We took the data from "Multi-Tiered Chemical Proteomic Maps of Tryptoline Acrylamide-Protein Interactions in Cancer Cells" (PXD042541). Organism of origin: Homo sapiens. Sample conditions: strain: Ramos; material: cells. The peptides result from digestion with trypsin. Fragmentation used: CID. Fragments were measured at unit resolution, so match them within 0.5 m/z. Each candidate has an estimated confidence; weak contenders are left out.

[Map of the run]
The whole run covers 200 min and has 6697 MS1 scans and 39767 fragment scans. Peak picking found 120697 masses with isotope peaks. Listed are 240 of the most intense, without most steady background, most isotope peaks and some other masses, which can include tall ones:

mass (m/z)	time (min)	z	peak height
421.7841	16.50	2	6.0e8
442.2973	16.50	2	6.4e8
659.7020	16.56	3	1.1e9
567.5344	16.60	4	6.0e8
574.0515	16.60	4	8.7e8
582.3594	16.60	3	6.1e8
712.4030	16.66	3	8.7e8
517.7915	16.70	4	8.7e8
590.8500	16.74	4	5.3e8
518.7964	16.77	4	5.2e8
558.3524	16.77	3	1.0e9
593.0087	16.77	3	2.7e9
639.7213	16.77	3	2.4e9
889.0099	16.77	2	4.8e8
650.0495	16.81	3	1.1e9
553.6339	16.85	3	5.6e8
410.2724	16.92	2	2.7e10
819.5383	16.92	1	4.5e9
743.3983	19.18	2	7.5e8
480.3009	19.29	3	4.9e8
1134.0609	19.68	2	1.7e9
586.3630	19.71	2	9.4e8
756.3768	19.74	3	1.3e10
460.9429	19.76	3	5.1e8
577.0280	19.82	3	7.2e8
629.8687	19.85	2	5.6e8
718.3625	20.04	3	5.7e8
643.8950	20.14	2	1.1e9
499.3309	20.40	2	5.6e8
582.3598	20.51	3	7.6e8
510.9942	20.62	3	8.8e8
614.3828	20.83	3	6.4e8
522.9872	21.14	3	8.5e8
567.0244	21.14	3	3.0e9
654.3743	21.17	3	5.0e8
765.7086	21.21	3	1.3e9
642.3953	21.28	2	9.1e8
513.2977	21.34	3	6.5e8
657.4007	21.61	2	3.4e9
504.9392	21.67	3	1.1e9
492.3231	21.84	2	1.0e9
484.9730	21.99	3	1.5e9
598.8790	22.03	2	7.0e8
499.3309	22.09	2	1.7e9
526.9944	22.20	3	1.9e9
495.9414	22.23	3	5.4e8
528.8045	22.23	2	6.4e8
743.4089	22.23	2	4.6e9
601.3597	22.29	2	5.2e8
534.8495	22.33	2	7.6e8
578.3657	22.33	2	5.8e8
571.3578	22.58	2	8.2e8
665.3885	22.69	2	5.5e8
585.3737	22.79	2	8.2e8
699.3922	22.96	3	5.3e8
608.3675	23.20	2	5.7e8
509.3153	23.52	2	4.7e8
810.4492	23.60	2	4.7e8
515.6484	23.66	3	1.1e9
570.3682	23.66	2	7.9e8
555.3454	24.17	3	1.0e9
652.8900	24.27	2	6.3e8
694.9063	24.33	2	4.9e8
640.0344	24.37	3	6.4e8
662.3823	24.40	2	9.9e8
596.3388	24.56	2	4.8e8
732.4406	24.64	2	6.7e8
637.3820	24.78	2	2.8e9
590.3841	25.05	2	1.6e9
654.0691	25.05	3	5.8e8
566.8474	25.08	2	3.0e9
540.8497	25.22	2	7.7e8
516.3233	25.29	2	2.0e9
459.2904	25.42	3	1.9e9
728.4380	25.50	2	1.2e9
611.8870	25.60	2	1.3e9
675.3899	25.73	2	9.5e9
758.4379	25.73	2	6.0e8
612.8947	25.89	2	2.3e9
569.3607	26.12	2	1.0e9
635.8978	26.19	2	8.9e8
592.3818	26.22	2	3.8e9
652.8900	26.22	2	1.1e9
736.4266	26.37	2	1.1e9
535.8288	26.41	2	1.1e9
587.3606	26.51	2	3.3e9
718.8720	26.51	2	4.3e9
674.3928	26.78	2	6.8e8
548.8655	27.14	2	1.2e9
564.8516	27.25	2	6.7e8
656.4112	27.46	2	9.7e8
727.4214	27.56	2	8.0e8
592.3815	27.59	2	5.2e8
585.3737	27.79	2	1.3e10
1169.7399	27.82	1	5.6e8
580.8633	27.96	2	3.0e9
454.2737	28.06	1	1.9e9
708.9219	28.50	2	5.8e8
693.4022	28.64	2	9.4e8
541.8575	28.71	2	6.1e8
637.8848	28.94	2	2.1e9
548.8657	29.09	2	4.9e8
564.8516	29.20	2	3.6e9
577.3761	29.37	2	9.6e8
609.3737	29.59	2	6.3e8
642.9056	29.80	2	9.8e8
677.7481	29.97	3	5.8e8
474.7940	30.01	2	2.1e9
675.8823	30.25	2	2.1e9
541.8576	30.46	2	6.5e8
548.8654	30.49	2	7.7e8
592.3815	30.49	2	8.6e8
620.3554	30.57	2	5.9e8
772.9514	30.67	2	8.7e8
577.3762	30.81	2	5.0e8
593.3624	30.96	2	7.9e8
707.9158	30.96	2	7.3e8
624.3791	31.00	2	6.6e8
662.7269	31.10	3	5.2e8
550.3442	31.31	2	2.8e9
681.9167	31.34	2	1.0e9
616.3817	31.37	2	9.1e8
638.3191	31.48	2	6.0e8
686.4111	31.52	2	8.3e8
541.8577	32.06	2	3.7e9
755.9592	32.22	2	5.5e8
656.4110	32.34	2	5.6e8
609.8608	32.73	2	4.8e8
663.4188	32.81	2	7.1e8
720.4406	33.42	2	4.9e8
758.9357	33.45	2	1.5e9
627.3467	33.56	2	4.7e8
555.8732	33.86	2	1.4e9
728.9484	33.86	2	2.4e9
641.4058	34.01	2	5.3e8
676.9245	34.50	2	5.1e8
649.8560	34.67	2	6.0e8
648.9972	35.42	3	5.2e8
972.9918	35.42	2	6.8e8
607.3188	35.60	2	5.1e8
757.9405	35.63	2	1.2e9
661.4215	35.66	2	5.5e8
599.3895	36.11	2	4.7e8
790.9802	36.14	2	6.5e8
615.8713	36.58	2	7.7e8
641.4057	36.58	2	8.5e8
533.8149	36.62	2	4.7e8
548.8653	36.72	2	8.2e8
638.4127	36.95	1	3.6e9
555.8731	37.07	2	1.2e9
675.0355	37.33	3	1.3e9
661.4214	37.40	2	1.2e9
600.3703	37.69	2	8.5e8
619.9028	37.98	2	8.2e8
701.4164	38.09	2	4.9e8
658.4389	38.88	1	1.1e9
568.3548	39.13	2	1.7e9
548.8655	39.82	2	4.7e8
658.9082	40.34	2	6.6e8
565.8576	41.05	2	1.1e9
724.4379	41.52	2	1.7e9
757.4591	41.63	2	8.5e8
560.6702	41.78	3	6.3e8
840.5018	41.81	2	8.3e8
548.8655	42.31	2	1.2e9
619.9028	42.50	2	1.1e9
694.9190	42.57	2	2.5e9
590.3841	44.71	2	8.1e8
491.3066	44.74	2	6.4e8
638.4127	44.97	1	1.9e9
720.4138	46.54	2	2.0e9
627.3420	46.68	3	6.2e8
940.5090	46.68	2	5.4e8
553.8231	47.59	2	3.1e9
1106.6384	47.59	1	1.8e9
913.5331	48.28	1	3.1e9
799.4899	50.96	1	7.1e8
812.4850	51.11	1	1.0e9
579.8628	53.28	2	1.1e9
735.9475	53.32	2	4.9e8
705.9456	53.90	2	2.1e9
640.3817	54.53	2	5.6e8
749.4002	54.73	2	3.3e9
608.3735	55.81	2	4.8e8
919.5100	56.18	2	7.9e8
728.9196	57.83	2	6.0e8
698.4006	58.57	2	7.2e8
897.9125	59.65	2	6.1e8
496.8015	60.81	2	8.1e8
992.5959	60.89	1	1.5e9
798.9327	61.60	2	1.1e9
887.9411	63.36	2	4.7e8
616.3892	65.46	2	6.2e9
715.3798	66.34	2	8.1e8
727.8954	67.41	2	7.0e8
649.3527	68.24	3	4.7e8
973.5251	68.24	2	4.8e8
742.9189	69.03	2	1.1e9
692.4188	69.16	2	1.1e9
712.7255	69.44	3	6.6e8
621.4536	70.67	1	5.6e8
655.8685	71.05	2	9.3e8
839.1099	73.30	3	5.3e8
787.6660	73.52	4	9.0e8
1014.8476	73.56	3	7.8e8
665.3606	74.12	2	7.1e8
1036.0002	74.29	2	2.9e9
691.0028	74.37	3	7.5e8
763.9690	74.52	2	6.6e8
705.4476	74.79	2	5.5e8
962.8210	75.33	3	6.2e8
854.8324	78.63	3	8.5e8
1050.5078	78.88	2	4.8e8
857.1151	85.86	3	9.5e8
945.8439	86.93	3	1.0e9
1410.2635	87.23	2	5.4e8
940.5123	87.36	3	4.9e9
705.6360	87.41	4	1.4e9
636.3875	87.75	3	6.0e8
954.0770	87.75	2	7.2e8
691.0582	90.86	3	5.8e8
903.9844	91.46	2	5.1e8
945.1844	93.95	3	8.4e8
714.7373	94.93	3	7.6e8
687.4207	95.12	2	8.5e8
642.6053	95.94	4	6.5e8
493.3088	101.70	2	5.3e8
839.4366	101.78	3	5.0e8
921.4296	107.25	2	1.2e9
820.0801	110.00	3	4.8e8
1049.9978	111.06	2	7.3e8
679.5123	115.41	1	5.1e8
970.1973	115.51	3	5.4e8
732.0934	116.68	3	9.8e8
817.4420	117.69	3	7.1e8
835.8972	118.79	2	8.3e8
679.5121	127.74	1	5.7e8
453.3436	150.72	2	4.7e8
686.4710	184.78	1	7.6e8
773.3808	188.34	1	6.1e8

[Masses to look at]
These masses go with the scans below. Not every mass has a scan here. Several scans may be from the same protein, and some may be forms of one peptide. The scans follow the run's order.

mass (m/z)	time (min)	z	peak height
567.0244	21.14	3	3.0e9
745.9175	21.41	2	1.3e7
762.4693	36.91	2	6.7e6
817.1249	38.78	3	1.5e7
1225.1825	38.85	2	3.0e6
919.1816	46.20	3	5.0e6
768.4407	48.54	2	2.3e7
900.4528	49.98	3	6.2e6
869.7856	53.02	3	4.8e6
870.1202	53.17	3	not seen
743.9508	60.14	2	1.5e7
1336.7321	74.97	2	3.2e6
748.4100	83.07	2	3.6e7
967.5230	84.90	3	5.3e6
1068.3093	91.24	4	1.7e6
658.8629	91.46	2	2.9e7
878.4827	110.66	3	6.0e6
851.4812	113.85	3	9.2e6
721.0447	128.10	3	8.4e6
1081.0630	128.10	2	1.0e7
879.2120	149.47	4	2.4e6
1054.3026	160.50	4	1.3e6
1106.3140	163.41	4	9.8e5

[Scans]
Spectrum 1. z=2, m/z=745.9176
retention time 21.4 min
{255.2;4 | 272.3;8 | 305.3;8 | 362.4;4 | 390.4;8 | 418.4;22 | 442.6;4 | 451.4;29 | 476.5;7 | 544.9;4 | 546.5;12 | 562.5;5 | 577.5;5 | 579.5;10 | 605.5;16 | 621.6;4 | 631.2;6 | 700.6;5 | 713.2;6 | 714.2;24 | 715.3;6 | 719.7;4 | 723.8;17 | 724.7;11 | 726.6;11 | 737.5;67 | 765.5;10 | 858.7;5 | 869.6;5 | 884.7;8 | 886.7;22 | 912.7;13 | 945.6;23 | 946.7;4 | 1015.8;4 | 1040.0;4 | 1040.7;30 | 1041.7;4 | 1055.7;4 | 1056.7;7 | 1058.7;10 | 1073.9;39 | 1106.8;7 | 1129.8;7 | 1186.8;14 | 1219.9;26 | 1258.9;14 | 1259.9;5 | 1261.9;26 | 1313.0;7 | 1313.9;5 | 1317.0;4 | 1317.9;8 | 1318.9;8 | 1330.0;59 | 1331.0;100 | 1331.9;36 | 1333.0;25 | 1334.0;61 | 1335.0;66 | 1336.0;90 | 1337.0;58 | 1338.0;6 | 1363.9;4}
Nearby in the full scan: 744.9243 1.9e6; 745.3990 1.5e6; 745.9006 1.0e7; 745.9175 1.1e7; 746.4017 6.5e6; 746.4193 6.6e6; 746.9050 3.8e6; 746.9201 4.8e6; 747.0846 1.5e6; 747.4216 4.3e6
Top candidate: [TMTpro]-LQSNSNTGIPR (prob. 99%)
Source protein: Probable JmjC domain-containing histone demethylation protein 2C (JMJD1C, Q15652)
Identified fragments: 255.2 -> y2-NH3; 272.3 -> y2; 390.4 -> a1; 418.4 -> b1; 442.6 -> y4; 546.5 -> b2; 605.5 -> a3; 719.7 -> a4; 726.6 -> y7-H2O; 858.7 -> y8; 945.6 -> y9; 946.7 -> y9 13C; 1055.7 -> y10-H2O; 1056.7 -> y10-NH3; 1073.9 -> y10; 1106.8 -> b8; 1219.9 -> b9; 1317.0 -> b10

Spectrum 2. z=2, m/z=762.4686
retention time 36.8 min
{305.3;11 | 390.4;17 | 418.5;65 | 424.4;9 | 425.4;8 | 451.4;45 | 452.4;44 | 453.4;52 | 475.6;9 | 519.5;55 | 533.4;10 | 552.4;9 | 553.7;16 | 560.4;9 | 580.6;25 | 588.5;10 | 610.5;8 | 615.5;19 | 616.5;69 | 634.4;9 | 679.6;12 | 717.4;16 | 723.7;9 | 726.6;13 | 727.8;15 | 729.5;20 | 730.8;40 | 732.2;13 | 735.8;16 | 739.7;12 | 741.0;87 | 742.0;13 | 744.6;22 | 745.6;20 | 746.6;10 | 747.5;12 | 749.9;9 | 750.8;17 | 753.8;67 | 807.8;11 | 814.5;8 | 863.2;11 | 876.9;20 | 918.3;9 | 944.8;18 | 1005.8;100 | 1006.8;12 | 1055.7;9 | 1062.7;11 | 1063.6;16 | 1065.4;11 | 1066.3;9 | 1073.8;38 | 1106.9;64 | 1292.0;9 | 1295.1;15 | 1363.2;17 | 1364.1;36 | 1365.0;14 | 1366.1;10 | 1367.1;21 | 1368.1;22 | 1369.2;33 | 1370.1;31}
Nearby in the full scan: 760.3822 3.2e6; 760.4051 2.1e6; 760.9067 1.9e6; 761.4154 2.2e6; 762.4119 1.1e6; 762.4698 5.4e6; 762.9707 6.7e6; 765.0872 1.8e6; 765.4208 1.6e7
Top candidate: [TMTpro]-ITPTQVEK[TMTpro] (prob. 99%)
Source protein: DNA-directed RNA polymerase III subunit RPC1 (POLR3A, O14802)
Identified fragments: 390.4 -> a1; 418.5 -> b1; 451.4 -> y1; 519.5 -> b2; 580.6 -> y2; 588.5 -> a3; 616.5 -> b3; 679.6 -> y3; 753.8 -> precursor-H2O++; 807.8 -> y4; 944.8 -> b6; 1005.8 -> y6; 1006.8 -> y6 13C; 1073.8 -> b7; 1106.9 -> y7

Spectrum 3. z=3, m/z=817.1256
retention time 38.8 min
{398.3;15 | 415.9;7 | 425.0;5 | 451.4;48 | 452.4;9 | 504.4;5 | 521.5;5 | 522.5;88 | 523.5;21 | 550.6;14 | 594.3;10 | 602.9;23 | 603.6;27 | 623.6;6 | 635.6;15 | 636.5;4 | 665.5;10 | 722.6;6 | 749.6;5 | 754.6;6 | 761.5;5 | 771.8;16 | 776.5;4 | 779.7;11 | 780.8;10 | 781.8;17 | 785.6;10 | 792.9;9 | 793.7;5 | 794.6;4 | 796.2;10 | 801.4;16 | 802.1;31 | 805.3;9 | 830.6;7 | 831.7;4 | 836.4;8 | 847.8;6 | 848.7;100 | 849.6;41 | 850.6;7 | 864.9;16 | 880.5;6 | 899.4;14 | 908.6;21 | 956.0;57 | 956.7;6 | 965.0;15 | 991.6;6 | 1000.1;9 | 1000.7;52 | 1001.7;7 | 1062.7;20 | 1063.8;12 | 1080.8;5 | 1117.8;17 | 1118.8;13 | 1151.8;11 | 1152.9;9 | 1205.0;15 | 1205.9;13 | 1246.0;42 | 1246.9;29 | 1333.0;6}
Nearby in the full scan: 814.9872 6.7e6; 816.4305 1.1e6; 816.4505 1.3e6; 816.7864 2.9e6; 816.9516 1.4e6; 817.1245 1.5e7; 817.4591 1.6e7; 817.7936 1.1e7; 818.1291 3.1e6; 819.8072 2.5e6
Top candidate: [TMTpro]-AQASSVPTAQPQAEGSLAK[TMTpro] (prob. 99%)
Source protein: Immunoglobulin delta heavy chain (P0DOX3) (or a close relative)
Identified fragments: 451.4 -> y1; 452.4 -> y1 13C; 504.4 -> b2; 522.5 -> y2; 523.5 -> y2 13C; 550.6 -> b9-H2O++; 594.3 -> y9-H2O++; 602.9 -> y9++; 623.6 -> b10++; 635.6 -> y3; 636.5 -> y3 13C; 722.6 -> y4; 749.6 -> b5; 761.5 -> y5-H2O; 771.8 -> b13++; 779.7 -> y5; 792.9 -> y13-H2O++; 801.4 -> y13++; 830.6 -> b6-H2O; 836.4 -> b14++; 848.7 -> b6; 849.6 -> b6 13C; 864.9 -> b15++; 899.4 -> b16-H2O++; 956.0 -> b17-H2O++; 965.0 -> b17++ or y17-H2O++; 1000.1 -> b18++; 1117.8 -> b9; 1118.8 -> b9 13C; 1205.0 -> y9; 1205.9 -> y9 13C; 1246.0 -> b10; 1246.9 -> b10 13C; 1333.0 -> y10

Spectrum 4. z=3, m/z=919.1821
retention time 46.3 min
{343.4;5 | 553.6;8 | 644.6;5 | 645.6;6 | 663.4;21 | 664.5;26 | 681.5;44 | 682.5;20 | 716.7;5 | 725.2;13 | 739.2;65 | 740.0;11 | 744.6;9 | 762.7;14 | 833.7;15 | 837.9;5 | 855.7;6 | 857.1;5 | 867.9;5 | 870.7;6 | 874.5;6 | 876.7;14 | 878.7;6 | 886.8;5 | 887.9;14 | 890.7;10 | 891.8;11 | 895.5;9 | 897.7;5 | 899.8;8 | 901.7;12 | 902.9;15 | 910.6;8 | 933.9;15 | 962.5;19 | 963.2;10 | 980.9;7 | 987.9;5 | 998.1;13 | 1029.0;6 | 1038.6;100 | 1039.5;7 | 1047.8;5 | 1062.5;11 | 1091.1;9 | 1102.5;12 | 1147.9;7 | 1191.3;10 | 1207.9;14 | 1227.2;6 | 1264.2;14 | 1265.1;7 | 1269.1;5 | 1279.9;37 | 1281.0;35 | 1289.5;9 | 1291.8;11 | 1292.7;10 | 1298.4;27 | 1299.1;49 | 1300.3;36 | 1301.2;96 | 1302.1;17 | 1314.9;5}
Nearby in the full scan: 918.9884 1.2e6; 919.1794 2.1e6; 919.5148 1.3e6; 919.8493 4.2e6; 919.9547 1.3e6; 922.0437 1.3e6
Top candidate: [TMTpro]-ASLSVAGPGK[TMTpro]PQEEDQPLPAR (prob. 99%)
Source protein: Serine/threonine-protein kinase Nek4 (NEK4, P51957)
Identified fragments: 343.4 -> y3; 553.6 -> y5; 645.6 -> b4-H2O; 663.4 -> b4; 664.5 -> y6-NH3; 681.5 -> y6; 682.5 -> y6 13C; 739.2 -> b10++; 744.6 -> b5-H2O; 762.7 -> b5; 833.7 -> b6; 890.7 -> b7; 933.9 -> y14++; 962.5 -> y15++; 980.9 -> b14++; 987.9 -> b8; 1091.1 -> y18++; 1102.5 -> b16++; 1279.9 -> y11; 1281.0 -> y11 13C

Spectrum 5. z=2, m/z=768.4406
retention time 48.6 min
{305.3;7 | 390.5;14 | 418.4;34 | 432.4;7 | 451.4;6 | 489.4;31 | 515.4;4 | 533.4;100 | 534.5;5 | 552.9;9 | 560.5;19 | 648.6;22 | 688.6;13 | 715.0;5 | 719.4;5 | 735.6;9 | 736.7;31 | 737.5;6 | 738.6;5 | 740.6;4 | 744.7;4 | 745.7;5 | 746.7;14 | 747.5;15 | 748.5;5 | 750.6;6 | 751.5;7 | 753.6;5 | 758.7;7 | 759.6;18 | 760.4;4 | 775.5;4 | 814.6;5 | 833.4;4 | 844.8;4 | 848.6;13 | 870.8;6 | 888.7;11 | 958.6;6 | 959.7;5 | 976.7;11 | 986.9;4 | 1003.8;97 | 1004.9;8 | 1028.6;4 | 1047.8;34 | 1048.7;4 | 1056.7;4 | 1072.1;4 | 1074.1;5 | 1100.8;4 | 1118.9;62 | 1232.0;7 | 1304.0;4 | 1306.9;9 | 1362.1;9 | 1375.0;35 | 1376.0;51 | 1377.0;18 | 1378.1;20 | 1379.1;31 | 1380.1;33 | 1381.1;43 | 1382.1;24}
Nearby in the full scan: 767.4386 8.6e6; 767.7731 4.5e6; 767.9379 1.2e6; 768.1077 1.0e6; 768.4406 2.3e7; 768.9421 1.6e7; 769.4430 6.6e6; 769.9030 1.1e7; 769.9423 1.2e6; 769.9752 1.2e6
Top candidate: [TMTpro]-LAAQSLDTSGLR (prob. 99%)
Source protein: Major centromere autoantigen B (CENPB, P07199)
Identified fragments: 390.5 -> a1; 418.4 -> b1; 432.4 -> y4; 489.4 -> b2; 533.4 -> y5; 534.5 -> y5 13C; 560.5 -> b3; 648.6 -> y6; 688.6 -> b4; 747.5 -> a5; 758.7 -> b5-NH3; 759.6 -> precursor-H2O++; 775.5 -> b5; 848.6 -> y8; 870.8 -> b6-H2O; 888.7 -> b6; 958.6 -> y9-H2O; 976.7 -> y9; 1003.8 -> b7; 1004.9 -> b7 13C; 1047.8 -> y10; 1048.7 -> y10 13C; 1100.8 -> y11-H2O; 1118.9 -> y11

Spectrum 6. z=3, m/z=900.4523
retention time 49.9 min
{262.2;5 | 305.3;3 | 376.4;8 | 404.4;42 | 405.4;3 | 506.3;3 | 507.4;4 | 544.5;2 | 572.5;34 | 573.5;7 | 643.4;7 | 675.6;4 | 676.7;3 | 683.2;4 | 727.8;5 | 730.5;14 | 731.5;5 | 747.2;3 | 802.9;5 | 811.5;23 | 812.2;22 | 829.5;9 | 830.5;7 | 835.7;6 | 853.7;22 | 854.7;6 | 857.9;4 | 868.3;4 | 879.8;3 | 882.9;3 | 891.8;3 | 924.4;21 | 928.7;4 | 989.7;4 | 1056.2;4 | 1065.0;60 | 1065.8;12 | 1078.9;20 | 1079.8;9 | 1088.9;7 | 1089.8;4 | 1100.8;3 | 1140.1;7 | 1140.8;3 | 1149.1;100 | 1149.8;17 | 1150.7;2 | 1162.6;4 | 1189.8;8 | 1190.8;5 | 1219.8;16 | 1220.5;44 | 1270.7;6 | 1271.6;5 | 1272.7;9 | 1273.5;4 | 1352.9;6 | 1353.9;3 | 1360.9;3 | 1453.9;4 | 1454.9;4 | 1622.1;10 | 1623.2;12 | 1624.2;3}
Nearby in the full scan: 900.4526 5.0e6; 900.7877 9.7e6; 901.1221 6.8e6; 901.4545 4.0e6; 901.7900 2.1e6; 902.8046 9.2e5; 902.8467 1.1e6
Top candidate: [TMTpro]-VPAPPSPQPATYTC[Carbamidomethyl]VVSHEDSR (prob. 99%)
Source protein: Immunoglobulin delta heavy chain (P0DOX3) (or a close relative)
Identified fragments: 262.2 -> y2; 376.4 -> a1; 404.4 -> b1; 405.4 -> b1 13C; 506.3 -> y4; 544.5 -> a3; 572.5 -> b3; 573.5 -> b3 13C; 643.4 -> y5; 730.5 -> y6; 731.5 -> y6 13C; 747.2 -> b12-H2O++; 811.5 -> y14++ or y7-H2O; 829.5 -> y7; 835.7 -> b6-H2O; 853.7 -> b6; 854.7 -> b6 13C; 928.7 -> y8; 1078.9 -> b8; 1079.8 -> b8 13C; 1189.8 -> y10; 1190.8 -> y10 13C; 1219.8 -> b20++; 1352.9 -> y11; 1353.9 -> y11 13C; 1453.9 -> y12; 1454.9 -> y12 13C; 1622.1 -> y14; 1623.2 -> y14 13C

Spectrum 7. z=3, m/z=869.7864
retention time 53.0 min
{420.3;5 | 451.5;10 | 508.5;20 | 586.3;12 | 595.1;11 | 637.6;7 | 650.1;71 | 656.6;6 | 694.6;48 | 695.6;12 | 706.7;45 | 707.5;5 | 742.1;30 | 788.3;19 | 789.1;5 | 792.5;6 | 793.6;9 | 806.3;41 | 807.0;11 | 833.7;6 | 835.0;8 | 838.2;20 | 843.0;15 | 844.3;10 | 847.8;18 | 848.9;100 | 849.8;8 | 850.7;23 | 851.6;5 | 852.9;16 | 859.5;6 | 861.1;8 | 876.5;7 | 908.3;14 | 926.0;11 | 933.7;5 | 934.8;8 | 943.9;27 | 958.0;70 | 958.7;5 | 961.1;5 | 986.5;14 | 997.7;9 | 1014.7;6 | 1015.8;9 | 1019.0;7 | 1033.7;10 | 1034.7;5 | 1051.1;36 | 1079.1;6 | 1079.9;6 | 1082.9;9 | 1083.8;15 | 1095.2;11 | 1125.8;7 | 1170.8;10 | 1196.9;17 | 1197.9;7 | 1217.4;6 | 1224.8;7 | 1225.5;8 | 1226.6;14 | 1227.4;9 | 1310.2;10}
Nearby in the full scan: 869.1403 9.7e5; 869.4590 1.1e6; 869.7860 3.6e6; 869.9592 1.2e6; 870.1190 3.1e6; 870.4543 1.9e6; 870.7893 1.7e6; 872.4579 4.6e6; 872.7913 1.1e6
Top candidate: [TMTpro]-DSYYSIHQIAQM[Oxidation]GVGEGK[TMTpro] (prob. 99%)
Source protein: Cysteine protease ATG4B (ATG4B, Q9Y4P1)
Identified fragments: 420.3 -> b1; 451.5 -> y1; 508.5 -> y2; 586.3 -> b7++; 637.6 -> y3; 650.1 -> b8++; 694.6 -> y4; 695.6 -> y4 13C; 706.7 -> b9++; 742.1 -> b10++; 788.3 -> y12++; 793.6 -> y5; 806.3 -> b11++; 850.7 -> y6; 851.6 -> y6 13C; 908.3 -> b13++; 997.7 -> y7; 1033.7 -> b6; 1034.7 -> b6 13C; 1079.1 -> b17++; 1125.8 -> y8; 1170.8 -> b7; 1196.9 -> y9; 1197.9 -> y9 13C

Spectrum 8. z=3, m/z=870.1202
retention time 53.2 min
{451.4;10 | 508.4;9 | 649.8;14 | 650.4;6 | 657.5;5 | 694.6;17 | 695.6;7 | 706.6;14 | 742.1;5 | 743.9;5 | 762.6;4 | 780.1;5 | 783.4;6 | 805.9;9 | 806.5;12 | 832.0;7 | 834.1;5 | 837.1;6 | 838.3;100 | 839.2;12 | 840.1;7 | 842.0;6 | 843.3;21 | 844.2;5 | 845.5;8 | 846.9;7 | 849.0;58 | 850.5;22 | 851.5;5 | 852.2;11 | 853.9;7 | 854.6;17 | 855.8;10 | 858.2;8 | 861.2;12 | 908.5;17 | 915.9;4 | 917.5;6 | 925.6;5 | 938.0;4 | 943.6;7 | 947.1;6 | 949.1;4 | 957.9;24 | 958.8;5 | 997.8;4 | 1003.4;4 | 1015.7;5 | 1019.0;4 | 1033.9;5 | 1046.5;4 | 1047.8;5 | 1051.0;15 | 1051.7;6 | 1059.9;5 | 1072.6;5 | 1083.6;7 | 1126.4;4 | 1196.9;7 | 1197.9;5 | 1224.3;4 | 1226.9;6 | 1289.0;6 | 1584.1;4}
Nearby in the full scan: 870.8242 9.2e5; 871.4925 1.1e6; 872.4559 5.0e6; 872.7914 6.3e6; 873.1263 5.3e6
Top candidate: [TMTpro]-DSYYSIHQIAQM[Oxidation]GVGEGK[TMTpro] at M+1 (prob. 95%)
Source protein: Cysteine protease ATG4B (ATG4B, Q9Y4P1)
Identified fragments: 451.4 -> y1; 508.4 -> y2; 649.8 -> b8++; 694.6 -> y4; 695.6 -> y4 13C; 706.6 -> b9++; 742.1 -> b10++; 805.9 -> b11++; 850.5 -> y6; 851.5 -> y6 13C; 957.9 -> b14++; 997.8 -> y7; 1051.0 -> b16++ or y16++

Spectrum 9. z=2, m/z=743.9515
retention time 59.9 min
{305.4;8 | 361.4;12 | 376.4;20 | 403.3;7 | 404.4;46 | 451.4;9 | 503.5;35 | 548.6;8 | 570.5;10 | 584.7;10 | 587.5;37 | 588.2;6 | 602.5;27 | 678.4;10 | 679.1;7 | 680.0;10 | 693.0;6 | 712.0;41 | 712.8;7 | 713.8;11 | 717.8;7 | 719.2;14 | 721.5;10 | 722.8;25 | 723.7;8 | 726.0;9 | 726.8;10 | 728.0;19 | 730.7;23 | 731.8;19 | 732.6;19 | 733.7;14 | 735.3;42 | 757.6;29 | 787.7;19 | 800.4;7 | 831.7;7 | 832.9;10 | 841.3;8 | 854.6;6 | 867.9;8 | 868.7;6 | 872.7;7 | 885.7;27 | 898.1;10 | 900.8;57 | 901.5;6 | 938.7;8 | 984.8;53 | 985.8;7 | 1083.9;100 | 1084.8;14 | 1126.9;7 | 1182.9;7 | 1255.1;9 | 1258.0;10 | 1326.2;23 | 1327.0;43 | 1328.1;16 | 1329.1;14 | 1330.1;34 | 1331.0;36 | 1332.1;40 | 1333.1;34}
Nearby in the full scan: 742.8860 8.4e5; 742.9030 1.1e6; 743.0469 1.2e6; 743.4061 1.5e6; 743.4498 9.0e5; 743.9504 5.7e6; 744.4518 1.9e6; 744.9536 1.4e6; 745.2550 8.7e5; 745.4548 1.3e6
Top candidate: [TMTpro]-VVVQGIPEVSR (prob. 99%)
Source protein: DNA-directed RNA polymerase III subunit RPC1 (POLR3A, O14802)
Identified fragments: 361.4 -> y3; 376.4 -> a1; 404.4 -> b1; 503.5 -> b2; 570.5 -> y5-NH3; 584.7 -> b3-H2O; 587.5 -> y5; 602.5 -> b3; 730.7 -> b4; 735.3 -> precursor-H2O++; 757.6 -> y7; 787.7 -> b5; 872.7 -> a6; 885.7 -> y8; 900.8 -> b6; 984.8 -> y9; 985.8 -> y9 13C; 1083.9 -> y10; 1084.8 -> y10 13C; 1126.9 -> b8

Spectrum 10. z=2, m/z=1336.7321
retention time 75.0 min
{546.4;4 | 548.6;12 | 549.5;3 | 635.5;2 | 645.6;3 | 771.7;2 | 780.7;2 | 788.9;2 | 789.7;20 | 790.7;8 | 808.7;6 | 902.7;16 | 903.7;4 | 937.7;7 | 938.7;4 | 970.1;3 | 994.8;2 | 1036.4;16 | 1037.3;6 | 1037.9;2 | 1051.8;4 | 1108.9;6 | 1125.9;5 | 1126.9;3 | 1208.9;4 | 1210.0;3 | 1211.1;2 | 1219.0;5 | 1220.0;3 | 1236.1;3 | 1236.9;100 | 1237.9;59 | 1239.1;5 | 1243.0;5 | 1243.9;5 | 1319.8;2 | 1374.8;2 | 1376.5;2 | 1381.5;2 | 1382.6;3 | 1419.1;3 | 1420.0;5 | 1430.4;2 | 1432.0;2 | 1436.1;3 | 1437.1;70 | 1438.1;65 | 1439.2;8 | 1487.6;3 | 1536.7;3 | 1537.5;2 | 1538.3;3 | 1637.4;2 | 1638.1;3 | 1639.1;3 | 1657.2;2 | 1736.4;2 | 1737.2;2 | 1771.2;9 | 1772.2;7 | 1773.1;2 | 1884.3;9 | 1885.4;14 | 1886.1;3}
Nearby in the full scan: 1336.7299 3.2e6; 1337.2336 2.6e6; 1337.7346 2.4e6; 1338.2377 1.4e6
Top candidate: [TMTpro]-LQVYEGGGQPPPQDLPGSPK[TMTpro] (prob. 99%)
Source protein: Kinesin-like protein KIF18B (KIF18B, Q86Y91)
Identified fragments: 546.4 -> b2; 548.6 -> y2; 549.5 -> y2 13C; 645.6 -> b3; 771.7 -> y5-H2O; 789.7 -> y5; 808.7 -> b4; 902.7 -> y6; 903.7 -> y6 13C; 937.7 -> b5; 938.7 -> b5 13C; 994.8 -> b6; 1051.8 -> b7; 1108.9 -> b8; 1208.9 -> a9; 1219.0 -> b9-H2O; 1236.9 -> b9; 1237.9 -> b9 13C; 1243.0 -> y9; 1243.9 -> y9 13C; 1419.1 -> y11-H2O; 1420.0 -> y11-NH3; 1437.1 -> y11; 1438.1 -> y11 13C; 1638.1 -> b13-H2O; 1771.2 -> b14; 1772.2 -> b14 13C; 1884.3 -> b15

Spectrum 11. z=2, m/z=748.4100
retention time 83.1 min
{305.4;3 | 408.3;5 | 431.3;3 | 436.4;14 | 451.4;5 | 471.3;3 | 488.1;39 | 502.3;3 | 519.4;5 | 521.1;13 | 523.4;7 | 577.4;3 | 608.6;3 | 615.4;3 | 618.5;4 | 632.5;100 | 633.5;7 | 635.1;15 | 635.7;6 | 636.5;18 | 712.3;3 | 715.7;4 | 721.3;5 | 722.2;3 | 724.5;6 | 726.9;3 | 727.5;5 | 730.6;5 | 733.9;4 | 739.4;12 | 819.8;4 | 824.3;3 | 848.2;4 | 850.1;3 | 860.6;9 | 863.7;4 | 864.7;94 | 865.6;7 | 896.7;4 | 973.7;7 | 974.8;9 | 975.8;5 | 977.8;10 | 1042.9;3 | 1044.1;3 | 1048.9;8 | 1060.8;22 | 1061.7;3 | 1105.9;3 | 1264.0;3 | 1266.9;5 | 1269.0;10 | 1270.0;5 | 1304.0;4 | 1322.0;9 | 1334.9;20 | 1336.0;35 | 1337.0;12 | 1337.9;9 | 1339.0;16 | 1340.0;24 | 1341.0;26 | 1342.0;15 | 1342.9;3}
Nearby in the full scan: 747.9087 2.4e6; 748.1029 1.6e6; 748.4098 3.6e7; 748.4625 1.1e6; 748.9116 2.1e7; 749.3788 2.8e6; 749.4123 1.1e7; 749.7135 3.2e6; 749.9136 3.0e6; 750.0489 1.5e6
Top candidate: [TMTpro]-MSLIDLAGSER (prob. 99%)
Source protein: Kinesin-like protein KIF18B (KIF18B, Q86Y91) (or a close relative)
Identified fragments: 408.3 -> a1; 436.4 -> b1; 502.3 -> y5-NH3; 519.4 -> y5; 523.4 -> b2; 608.6 -> a3; 615.4 -> y6-NH3; 618.5 -> b3-H2O; 632.5 -> y6; 633.5 -> y6 13C; 636.5 -> b3; 739.4 -> precursor-H2O++; 860.6 -> y8; 864.7 -> b5; 865.6 -> b5 13C; 973.7 -> y9; 977.8 -> b6; 1048.9 -> b7; 1060.8 -> y10; 1061.7 -> y10 13C; 1105.9 -> b8; 1304.0 -> b10-H2O; 1322.0 -> b10

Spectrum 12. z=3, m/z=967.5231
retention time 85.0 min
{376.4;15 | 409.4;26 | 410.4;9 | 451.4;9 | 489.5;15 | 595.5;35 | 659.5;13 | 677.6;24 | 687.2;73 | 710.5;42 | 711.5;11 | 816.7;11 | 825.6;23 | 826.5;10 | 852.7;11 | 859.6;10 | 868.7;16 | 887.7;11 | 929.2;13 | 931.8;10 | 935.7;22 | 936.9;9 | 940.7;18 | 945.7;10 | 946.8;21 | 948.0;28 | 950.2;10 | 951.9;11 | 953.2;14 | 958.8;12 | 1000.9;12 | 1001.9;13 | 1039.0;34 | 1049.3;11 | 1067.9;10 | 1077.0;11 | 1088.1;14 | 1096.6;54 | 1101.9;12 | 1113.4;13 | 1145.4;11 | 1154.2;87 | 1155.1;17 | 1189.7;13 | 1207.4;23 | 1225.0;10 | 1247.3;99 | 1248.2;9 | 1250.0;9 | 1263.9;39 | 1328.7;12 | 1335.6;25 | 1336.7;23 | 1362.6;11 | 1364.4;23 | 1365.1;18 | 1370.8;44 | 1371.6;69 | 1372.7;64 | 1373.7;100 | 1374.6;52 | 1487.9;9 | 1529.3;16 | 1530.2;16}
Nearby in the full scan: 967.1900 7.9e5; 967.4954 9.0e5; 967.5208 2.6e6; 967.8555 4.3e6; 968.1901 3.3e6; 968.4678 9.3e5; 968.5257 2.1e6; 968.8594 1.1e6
Top candidate: [TMTpro]-AISTPIITAQLDK[TMTpro]DDDADYAR (prob. 99%)
Source protein: DNA-directed RNA polymerase III subunit RPC1 (POLR3A, O14802)
Identified fragments: 376.4 -> b1; 409.4 -> y3; 410.4 -> y3 13C; 489.5 -> b2; 595.5 -> y5; 659.5 -> b4-H2O; 677.6 -> b4; 687.2 -> y9++; 710.5 -> y6; 711.5 -> y6 13C; 825.6 -> y7; 826.5 -> y7 13C; 887.7 -> b6; 1000.9 -> b7; 1039.0 -> b14++; 1096.6 -> b15++; 1101.9 -> b8; 1328.7 -> b19++; 1487.9 -> y10

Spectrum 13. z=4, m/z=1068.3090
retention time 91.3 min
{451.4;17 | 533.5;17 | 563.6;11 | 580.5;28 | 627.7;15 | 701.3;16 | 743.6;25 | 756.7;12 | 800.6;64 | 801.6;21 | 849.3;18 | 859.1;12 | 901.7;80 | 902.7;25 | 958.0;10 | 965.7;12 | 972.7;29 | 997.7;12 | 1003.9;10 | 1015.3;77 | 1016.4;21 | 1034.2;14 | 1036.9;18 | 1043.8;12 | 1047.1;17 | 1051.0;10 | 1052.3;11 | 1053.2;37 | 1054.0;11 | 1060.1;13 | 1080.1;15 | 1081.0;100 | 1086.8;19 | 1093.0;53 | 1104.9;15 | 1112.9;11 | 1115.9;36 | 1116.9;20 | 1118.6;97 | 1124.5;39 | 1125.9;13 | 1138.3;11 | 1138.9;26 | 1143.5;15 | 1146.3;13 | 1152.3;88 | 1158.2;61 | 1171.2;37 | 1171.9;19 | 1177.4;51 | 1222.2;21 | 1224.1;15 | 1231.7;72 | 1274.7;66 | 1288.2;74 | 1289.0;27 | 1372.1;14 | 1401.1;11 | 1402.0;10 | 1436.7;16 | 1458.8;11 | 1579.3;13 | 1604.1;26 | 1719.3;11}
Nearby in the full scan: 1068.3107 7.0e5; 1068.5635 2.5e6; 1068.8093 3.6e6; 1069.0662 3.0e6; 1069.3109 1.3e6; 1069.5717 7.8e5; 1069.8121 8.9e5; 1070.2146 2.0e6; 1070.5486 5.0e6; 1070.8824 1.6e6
Top candidate: [TMTpro]-LEHDVNIQFPDK[TMTpro]DDGNQPQDQITITGYEK[TMTpro] (prob. 99%)
Source protein: Vigilin (HDLBP, Q00341)
Identified fragments: 451.4 -> y1; 563.6 -> b7++ or y2-NH3; 580.5 -> y2; 627.7 -> b8++; 701.3 -> b9++; 743.6 -> y3; 800.6 -> y4; 801.6 -> y4 13C; 849.3 -> y12++; 859.1 -> b17+++; 901.7 -> y5; 902.7 -> y5 13C; 997.7 -> y6-NH3; 1015.3 -> b21+++; 1081.0 -> b13++; 1104.9 -> y17-H2O++; 1115.9 -> y7; 1116.9 -> y7 13C; 1125.9 -> b7; 1138.3 -> b14++; 1224.1 -> b16++

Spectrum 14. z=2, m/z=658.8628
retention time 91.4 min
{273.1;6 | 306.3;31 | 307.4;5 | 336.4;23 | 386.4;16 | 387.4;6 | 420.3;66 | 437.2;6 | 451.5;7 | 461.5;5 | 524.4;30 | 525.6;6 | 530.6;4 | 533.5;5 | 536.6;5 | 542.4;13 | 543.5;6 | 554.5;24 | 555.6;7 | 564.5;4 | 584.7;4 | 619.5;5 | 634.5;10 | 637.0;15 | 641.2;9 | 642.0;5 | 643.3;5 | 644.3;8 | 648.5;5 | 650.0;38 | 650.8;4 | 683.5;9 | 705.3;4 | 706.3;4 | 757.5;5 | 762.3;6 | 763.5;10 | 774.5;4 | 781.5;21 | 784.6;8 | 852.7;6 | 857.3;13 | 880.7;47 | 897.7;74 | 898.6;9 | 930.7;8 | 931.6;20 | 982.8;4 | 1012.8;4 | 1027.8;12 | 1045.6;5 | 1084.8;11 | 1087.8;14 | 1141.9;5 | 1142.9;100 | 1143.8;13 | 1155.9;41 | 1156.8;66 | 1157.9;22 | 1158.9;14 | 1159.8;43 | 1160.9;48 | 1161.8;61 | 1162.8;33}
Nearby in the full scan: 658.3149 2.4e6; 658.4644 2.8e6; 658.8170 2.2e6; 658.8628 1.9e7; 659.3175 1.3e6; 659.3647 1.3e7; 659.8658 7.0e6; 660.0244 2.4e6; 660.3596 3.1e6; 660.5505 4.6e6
Top candidate: [TMTpro]-DLTFVFDR (prob. 99%)
Source protein: Kinesin-like protein KIF18B (KIF18B, Q86Y91)
Identified fragments: 420.3 -> b1; 437.2 -> y3; 533.5 -> b2; 536.6 -> y4; 634.5 -> b3; 650.0 -> precursor-H2O++; 683.5 -> y5; 763.5 -> b4-H2O; 781.5 -> b4; 784.6 -> y6; 852.7 -> a5; 880.7 -> b5; 897.7 -> y7; 898.6 -> y7 13C; 1027.8 -> b6; 1142.9 -> b7; 1143.8 -> b7 13C

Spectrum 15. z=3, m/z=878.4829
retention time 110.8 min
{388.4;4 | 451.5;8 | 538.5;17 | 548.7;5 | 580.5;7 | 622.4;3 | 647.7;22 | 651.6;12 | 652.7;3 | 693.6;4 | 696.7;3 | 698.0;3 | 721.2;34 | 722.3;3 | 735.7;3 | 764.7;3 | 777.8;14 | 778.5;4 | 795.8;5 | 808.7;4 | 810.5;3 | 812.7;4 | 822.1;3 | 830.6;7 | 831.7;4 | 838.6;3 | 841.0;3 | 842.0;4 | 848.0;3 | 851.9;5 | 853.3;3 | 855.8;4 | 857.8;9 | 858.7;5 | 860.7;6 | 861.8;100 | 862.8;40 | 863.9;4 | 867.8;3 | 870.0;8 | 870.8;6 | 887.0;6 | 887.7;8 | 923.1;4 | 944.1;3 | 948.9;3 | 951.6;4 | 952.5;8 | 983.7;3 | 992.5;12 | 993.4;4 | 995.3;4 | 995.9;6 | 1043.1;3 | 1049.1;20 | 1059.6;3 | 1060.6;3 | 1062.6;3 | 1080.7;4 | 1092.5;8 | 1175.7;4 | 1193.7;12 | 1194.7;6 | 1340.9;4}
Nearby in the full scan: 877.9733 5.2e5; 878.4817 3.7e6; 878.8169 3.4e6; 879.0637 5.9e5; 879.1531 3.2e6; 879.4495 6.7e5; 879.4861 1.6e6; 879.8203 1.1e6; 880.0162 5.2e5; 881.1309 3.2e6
Top candidate: DGIDDESYGQIFK[TMTpro]PIISK[TMTpro] (prob. 99%)
Source protein: Histone deacetylase 2 (HDAC2, Q92769)
Identified fragments: 451.5 -> y1; 538.5 -> y2; 647.7 -> y6++; 651.6 -> y3; 652.7 -> y3 13C; 721.2 -> y7++; 764.7 -> y4; 777.8 -> y8++ or y15-H2O+++; 861.8 -> y5; 862.8 -> y5 13C; 952.5 -> b9; 992.5 -> b15++; 995.3 -> y12++; 1062.6 -> b10-H2O; 1193.7 -> b11; 1194.7 -> b11 13C

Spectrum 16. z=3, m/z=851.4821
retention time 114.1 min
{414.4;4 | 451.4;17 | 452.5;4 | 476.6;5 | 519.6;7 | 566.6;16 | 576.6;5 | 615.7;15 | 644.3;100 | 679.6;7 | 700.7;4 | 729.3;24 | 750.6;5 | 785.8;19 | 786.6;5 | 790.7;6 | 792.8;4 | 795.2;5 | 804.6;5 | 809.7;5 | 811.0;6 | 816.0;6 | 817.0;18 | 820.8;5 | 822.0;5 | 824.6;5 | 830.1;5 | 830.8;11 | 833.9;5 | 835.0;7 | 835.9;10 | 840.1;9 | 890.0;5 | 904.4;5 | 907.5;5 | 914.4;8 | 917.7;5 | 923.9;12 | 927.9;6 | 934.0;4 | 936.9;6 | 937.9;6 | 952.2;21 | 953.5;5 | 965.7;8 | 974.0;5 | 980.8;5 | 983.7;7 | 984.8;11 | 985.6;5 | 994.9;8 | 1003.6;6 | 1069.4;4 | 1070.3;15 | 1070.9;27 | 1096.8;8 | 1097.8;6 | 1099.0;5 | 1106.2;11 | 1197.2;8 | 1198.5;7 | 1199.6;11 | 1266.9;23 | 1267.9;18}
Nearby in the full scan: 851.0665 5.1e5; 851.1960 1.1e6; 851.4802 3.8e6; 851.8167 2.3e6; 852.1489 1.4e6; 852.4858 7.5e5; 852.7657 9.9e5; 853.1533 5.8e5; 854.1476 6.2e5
Top candidate: TQIAPGSQTVLGIGPGPADLIDK[TMTpro] (prob. 99%)
Source protein: Peptidyl-tRNA hydrolase 2, mitochondrial (PTRH2, Q9Y3E5)
Identified fragments: 414.4 -> b4; 451.4 -> y1; 452.5 -> y1 13C; 566.6 -> y2; 615.7 -> y9++; 644.3 -> y10++; 679.6 -> y3; 700.7 -> y11++; 729.3 -> y12++; 785.8 -> y13++; 792.8 -> y4; 965.7 -> b10-H2O; 983.7 -> b10; 1070.3 -> y19++; 1096.8 -> b11; 1097.8 -> b11 13C; 1266.9 -> b13; 1267.9 -> b13 13C

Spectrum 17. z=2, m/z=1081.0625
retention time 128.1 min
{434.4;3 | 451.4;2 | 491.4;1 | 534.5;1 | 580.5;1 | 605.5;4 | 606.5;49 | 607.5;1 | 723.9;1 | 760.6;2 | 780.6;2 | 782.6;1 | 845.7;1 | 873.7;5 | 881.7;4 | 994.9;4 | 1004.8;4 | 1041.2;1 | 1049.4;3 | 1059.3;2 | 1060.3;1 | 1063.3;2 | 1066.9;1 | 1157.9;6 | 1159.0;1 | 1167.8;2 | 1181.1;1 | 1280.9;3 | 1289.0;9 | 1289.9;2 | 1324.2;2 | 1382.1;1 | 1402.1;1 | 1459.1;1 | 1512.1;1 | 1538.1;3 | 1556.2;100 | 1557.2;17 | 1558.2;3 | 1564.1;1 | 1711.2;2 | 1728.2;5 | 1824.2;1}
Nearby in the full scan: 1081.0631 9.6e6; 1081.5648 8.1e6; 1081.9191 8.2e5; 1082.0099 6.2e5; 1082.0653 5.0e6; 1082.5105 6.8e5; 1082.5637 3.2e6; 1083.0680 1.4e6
Top candidate: [TMTpro]-EGDPGIMYLTTVELYR (prob. 99%)
Source protein: Kinesin-like protein KIF18B (KIF18B, Q86Y91)
Identified fragments: 451.4 -> y3; 606.5 -> b3; 607.5 -> b3 13C; 780.6 -> y6; 873.7 -> b6; 881.7 -> y7; 994.9 -> y8; 1004.8 -> b7; 1157.9 -> y9; 1159.0 -> y9 13C; 1167.8 -> b8; 1280.9 -> b9; 1289.0 -> y10; 1289.9 -> y10 13C; 1538.1 -> y13-H2O; 1556.2 -> y13; 1557.2 -> y13 13C; 1728.2 -> y15; 1824.2 -> b14

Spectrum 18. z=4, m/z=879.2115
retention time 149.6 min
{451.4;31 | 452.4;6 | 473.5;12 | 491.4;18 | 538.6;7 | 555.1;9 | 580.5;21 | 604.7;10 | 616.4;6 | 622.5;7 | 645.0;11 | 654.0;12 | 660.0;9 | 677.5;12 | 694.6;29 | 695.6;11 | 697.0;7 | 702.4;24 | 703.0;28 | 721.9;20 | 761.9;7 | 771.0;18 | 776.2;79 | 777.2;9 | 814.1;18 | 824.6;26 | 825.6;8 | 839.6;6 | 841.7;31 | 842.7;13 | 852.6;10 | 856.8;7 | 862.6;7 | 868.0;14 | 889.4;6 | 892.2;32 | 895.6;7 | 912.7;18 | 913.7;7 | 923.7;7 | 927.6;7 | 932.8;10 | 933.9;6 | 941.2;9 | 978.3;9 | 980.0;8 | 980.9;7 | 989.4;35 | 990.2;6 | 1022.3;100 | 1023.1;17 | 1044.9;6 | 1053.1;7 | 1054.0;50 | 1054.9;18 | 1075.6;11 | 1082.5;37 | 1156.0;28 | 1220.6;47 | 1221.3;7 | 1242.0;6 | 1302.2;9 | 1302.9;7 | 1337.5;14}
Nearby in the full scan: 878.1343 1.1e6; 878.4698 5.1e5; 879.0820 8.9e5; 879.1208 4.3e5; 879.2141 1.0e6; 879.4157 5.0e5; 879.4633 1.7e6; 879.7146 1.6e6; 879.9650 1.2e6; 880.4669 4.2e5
Top candidate: [TMTpro]-K[TMTpro]DEPPLDFPDTLEGFEYAFNEK[TMTpro] (prob. 99%)
Source protein: Cotranscriptional regulator ARB2A (ARB2A, Q8WUF8)
Identified fragments: 451.4 -> y1; 452.4 -> y1 13C; 491.4 -> b3++; 538.6 -> y6++; 580.5 -> y2; 645.0 -> b6++; 677.5 -> y3-NH3; 694.6 -> y3; 695.6 -> y3 13C; 776.2 -> b8++; 824.6 -> a2 or b9++; 841.7 -> y4; 842.7 -> y4 13C; 852.6 -> b2; 895.6 -> y5-NH3; 912.7 -> y5; 913.7 -> y5 13C; 923.7 -> b11-H2O++; 932.8 -> b11++; 989.4 -> b12++; 1054.0 -> b13++; 1075.6 -> y6; 1082.5 -> b14++; 1156.0 -> b15++; 1302.2 -> b17++; 1337.5 -> b18++

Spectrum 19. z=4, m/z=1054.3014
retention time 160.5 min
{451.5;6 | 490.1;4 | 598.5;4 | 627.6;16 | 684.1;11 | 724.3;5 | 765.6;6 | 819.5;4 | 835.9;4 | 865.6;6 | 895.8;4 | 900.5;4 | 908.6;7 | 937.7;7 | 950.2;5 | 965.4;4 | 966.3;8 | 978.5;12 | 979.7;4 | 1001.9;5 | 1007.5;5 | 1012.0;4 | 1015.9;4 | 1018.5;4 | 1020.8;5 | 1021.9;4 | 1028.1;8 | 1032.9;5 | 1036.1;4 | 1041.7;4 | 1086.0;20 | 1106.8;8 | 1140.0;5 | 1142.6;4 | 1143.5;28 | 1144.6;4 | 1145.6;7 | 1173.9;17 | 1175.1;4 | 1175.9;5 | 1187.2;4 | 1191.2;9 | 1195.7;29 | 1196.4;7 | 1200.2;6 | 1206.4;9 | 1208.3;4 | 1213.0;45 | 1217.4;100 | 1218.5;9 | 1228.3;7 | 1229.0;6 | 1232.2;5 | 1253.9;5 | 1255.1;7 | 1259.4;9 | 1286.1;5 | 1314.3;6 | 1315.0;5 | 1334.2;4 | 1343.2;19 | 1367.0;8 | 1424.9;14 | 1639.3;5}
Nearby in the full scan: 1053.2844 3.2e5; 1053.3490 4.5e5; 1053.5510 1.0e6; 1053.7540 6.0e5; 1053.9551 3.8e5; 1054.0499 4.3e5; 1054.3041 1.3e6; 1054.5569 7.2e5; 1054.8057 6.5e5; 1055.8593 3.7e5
Top candidate: unknown

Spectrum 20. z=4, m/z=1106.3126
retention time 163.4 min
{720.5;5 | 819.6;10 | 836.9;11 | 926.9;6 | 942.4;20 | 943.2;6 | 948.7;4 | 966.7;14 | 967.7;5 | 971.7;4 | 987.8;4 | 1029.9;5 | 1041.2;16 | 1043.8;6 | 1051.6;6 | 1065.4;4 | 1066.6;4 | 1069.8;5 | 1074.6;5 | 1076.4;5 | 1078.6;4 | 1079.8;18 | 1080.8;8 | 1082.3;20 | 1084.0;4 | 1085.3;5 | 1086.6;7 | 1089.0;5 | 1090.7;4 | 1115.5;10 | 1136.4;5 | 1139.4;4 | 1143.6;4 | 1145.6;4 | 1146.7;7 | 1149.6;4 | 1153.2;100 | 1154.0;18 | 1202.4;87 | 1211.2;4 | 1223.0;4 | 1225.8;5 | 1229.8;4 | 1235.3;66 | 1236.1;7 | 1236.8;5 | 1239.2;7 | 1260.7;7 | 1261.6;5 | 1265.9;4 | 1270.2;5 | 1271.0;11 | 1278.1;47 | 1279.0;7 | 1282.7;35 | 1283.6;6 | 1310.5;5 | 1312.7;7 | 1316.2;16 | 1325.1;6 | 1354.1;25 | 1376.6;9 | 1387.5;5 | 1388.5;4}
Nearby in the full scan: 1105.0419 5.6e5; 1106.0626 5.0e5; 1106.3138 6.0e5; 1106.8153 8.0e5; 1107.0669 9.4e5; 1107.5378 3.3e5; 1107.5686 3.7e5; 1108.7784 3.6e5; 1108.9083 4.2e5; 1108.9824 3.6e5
Top candidate: [TMTpro]-RVLPC[Carbamidomethyl]IPSEEWPN[Deamidated]PPTLQEAGLSHTEVLFVQDLTDE (prob. 40%); [TMTpro]-RVLPC[Carbamidomethyl]IPSEEWPNPPTLQEAGLSHTEVLFVQDLTDE at M+1 (prob. 20%); [TMTpro]-RVLPC[Carbamidomethyl]IPSEEWPNPPTLQ[Deamidated]EAGLSHTEVLFVQDLTDE (prob. 5%)
Source protein: FAS-associated factor 2 (FAF2, Q96CS3), if the peptide is right
Identified fragments (first sequence): 720.5 -> y6; 819.6 -> y7; 836.9 -> b11++; 948.7 -> y8-H2O; 966.7 -> y8; 967.7 -> y8 13C; 1043.8 -> b6; 1079.8 -> y9; 1080.8 -> y9 13C; 1115.5 -> b27+++; 1153.2 -> b28+++; 1235.3 -> b30+++; 1278.1 -> b31+++; 1316.2 -> b32+++; 1354.1 -> b33+++; 1376.6 -> y25++

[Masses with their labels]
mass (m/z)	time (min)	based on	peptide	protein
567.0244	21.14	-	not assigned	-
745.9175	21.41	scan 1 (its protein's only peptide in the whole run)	[TMTpro]-LQSNSNTGIPR	JMJD1C (rests on one peptide)
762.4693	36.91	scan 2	[TMTpro]-ITPTQVEK[TMTpro]	POLR3A
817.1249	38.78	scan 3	[TMTpro]-AQASSVPTAQPQAEGSLAK[TMTpro]	Immunoglobulin delta heavy chain (P0DOX3) (or a close relative)
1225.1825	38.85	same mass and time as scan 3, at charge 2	[TMTpro]-AQASSVPTAQPQAEGSLAK[TMTpro]	Immunoglobulin delta heavy chain (P0DOX3) (or a close relative)
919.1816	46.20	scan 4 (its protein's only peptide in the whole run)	[TMTpro]-ASLSVAGPGK[TMTpro]PQEEDQPLPAR	NEK4 (rests on one peptide)
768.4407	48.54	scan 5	[TMTpro]-LAAQSLDTSGLR	CENPB
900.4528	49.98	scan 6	[TMTpro]-VPAPPSPQPATYTC[Carbamidomethyl]VVSHEDSR	Immunoglobulin delta heavy chain (P0DOX3) (or a close relative)
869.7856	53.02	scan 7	[TMTpro]-DSYYSIHQIAQM[Oxidation]GVGEGK[TMTpro]	ATG4B
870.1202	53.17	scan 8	[TMTpro]-DSYYSIHQIAQM[Oxidation]GVGEGK[TMTpro] at M+1	ATG4B
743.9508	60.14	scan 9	[TMTpro]-VVVQGIPEVSR	POLR3A
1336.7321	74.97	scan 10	[TMTpro]-LQVYEGGGQPPPQDLPGSPK[TMTpro]	KIF18B
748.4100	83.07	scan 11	[TMTpro]-MSLIDLAGSER	KIF18B (or a close relative)
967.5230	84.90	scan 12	[TMTpro]-AISTPIITAQLDK[TMTpro]DDDADYAR	POLR3A
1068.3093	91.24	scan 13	[TMTpro]-LEHDVNIQFPDK[TMTpro]DDGNQPQDQITITGYEK[TMTpro]	HDLBP
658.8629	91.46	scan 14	[TMTpro]-DLTFVFDR	KIF18B
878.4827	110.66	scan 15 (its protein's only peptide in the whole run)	DGIDDESYGQIFK[TMTpro]PIISK[TMTpro]	HDAC2 (rests on one peptide)
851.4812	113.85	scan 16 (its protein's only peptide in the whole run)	TQIAPGSQTVLGIGPGPADLIDK[TMTpro]	PTRH2 (rests on one peptide)
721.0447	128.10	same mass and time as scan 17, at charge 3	[TMTpro]-EGDPGIMYLTTVELYR	KIF18B
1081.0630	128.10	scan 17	[TMTpro]-EGDPGIMYLTTVELYR	KIF18B
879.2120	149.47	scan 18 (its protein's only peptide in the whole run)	[TMTpro]-K[TMTpro]DEPPLDFPDTLEGFEYAFNEK[TMTpro]	ARB2A (rests on one peptide)
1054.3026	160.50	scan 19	not assigned	-
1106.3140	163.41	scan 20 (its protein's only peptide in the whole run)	[TMTpro]-RVLPC[Carbamidomethyl]IPSEEWPN[Deamidated]PPTLQEAGLSHTEVLFVQDLTDE (only a guess)	FAF2, if the peptide is right (rests on one peptide)

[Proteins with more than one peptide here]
- Scans 2, 9 and 12: 3 peptides of DNA-directed RNA polymerase III subunit RPC1 (POLR3A, O14802). These scans cover residues 1006-1013, 1079-1099 and 1199-1209 of its 1390 residues.
- Scans 3 and 6: 2 peptides of Immunoglobulin delta heavy chain (P0DOX3). These scans cover residues 235-253 and 471-492 of its 512 residues. Each could also come from a close relative.
- Scans 10, 11, 14 and 17: 4 peptides of Kinesin-like protein KIF18B (KIF18B, Q86Y91). These scans cover residues 67-74, 123-138, 250-260 and 387-406 of its 852 residues. 1 of the peptides could also come from a close relative.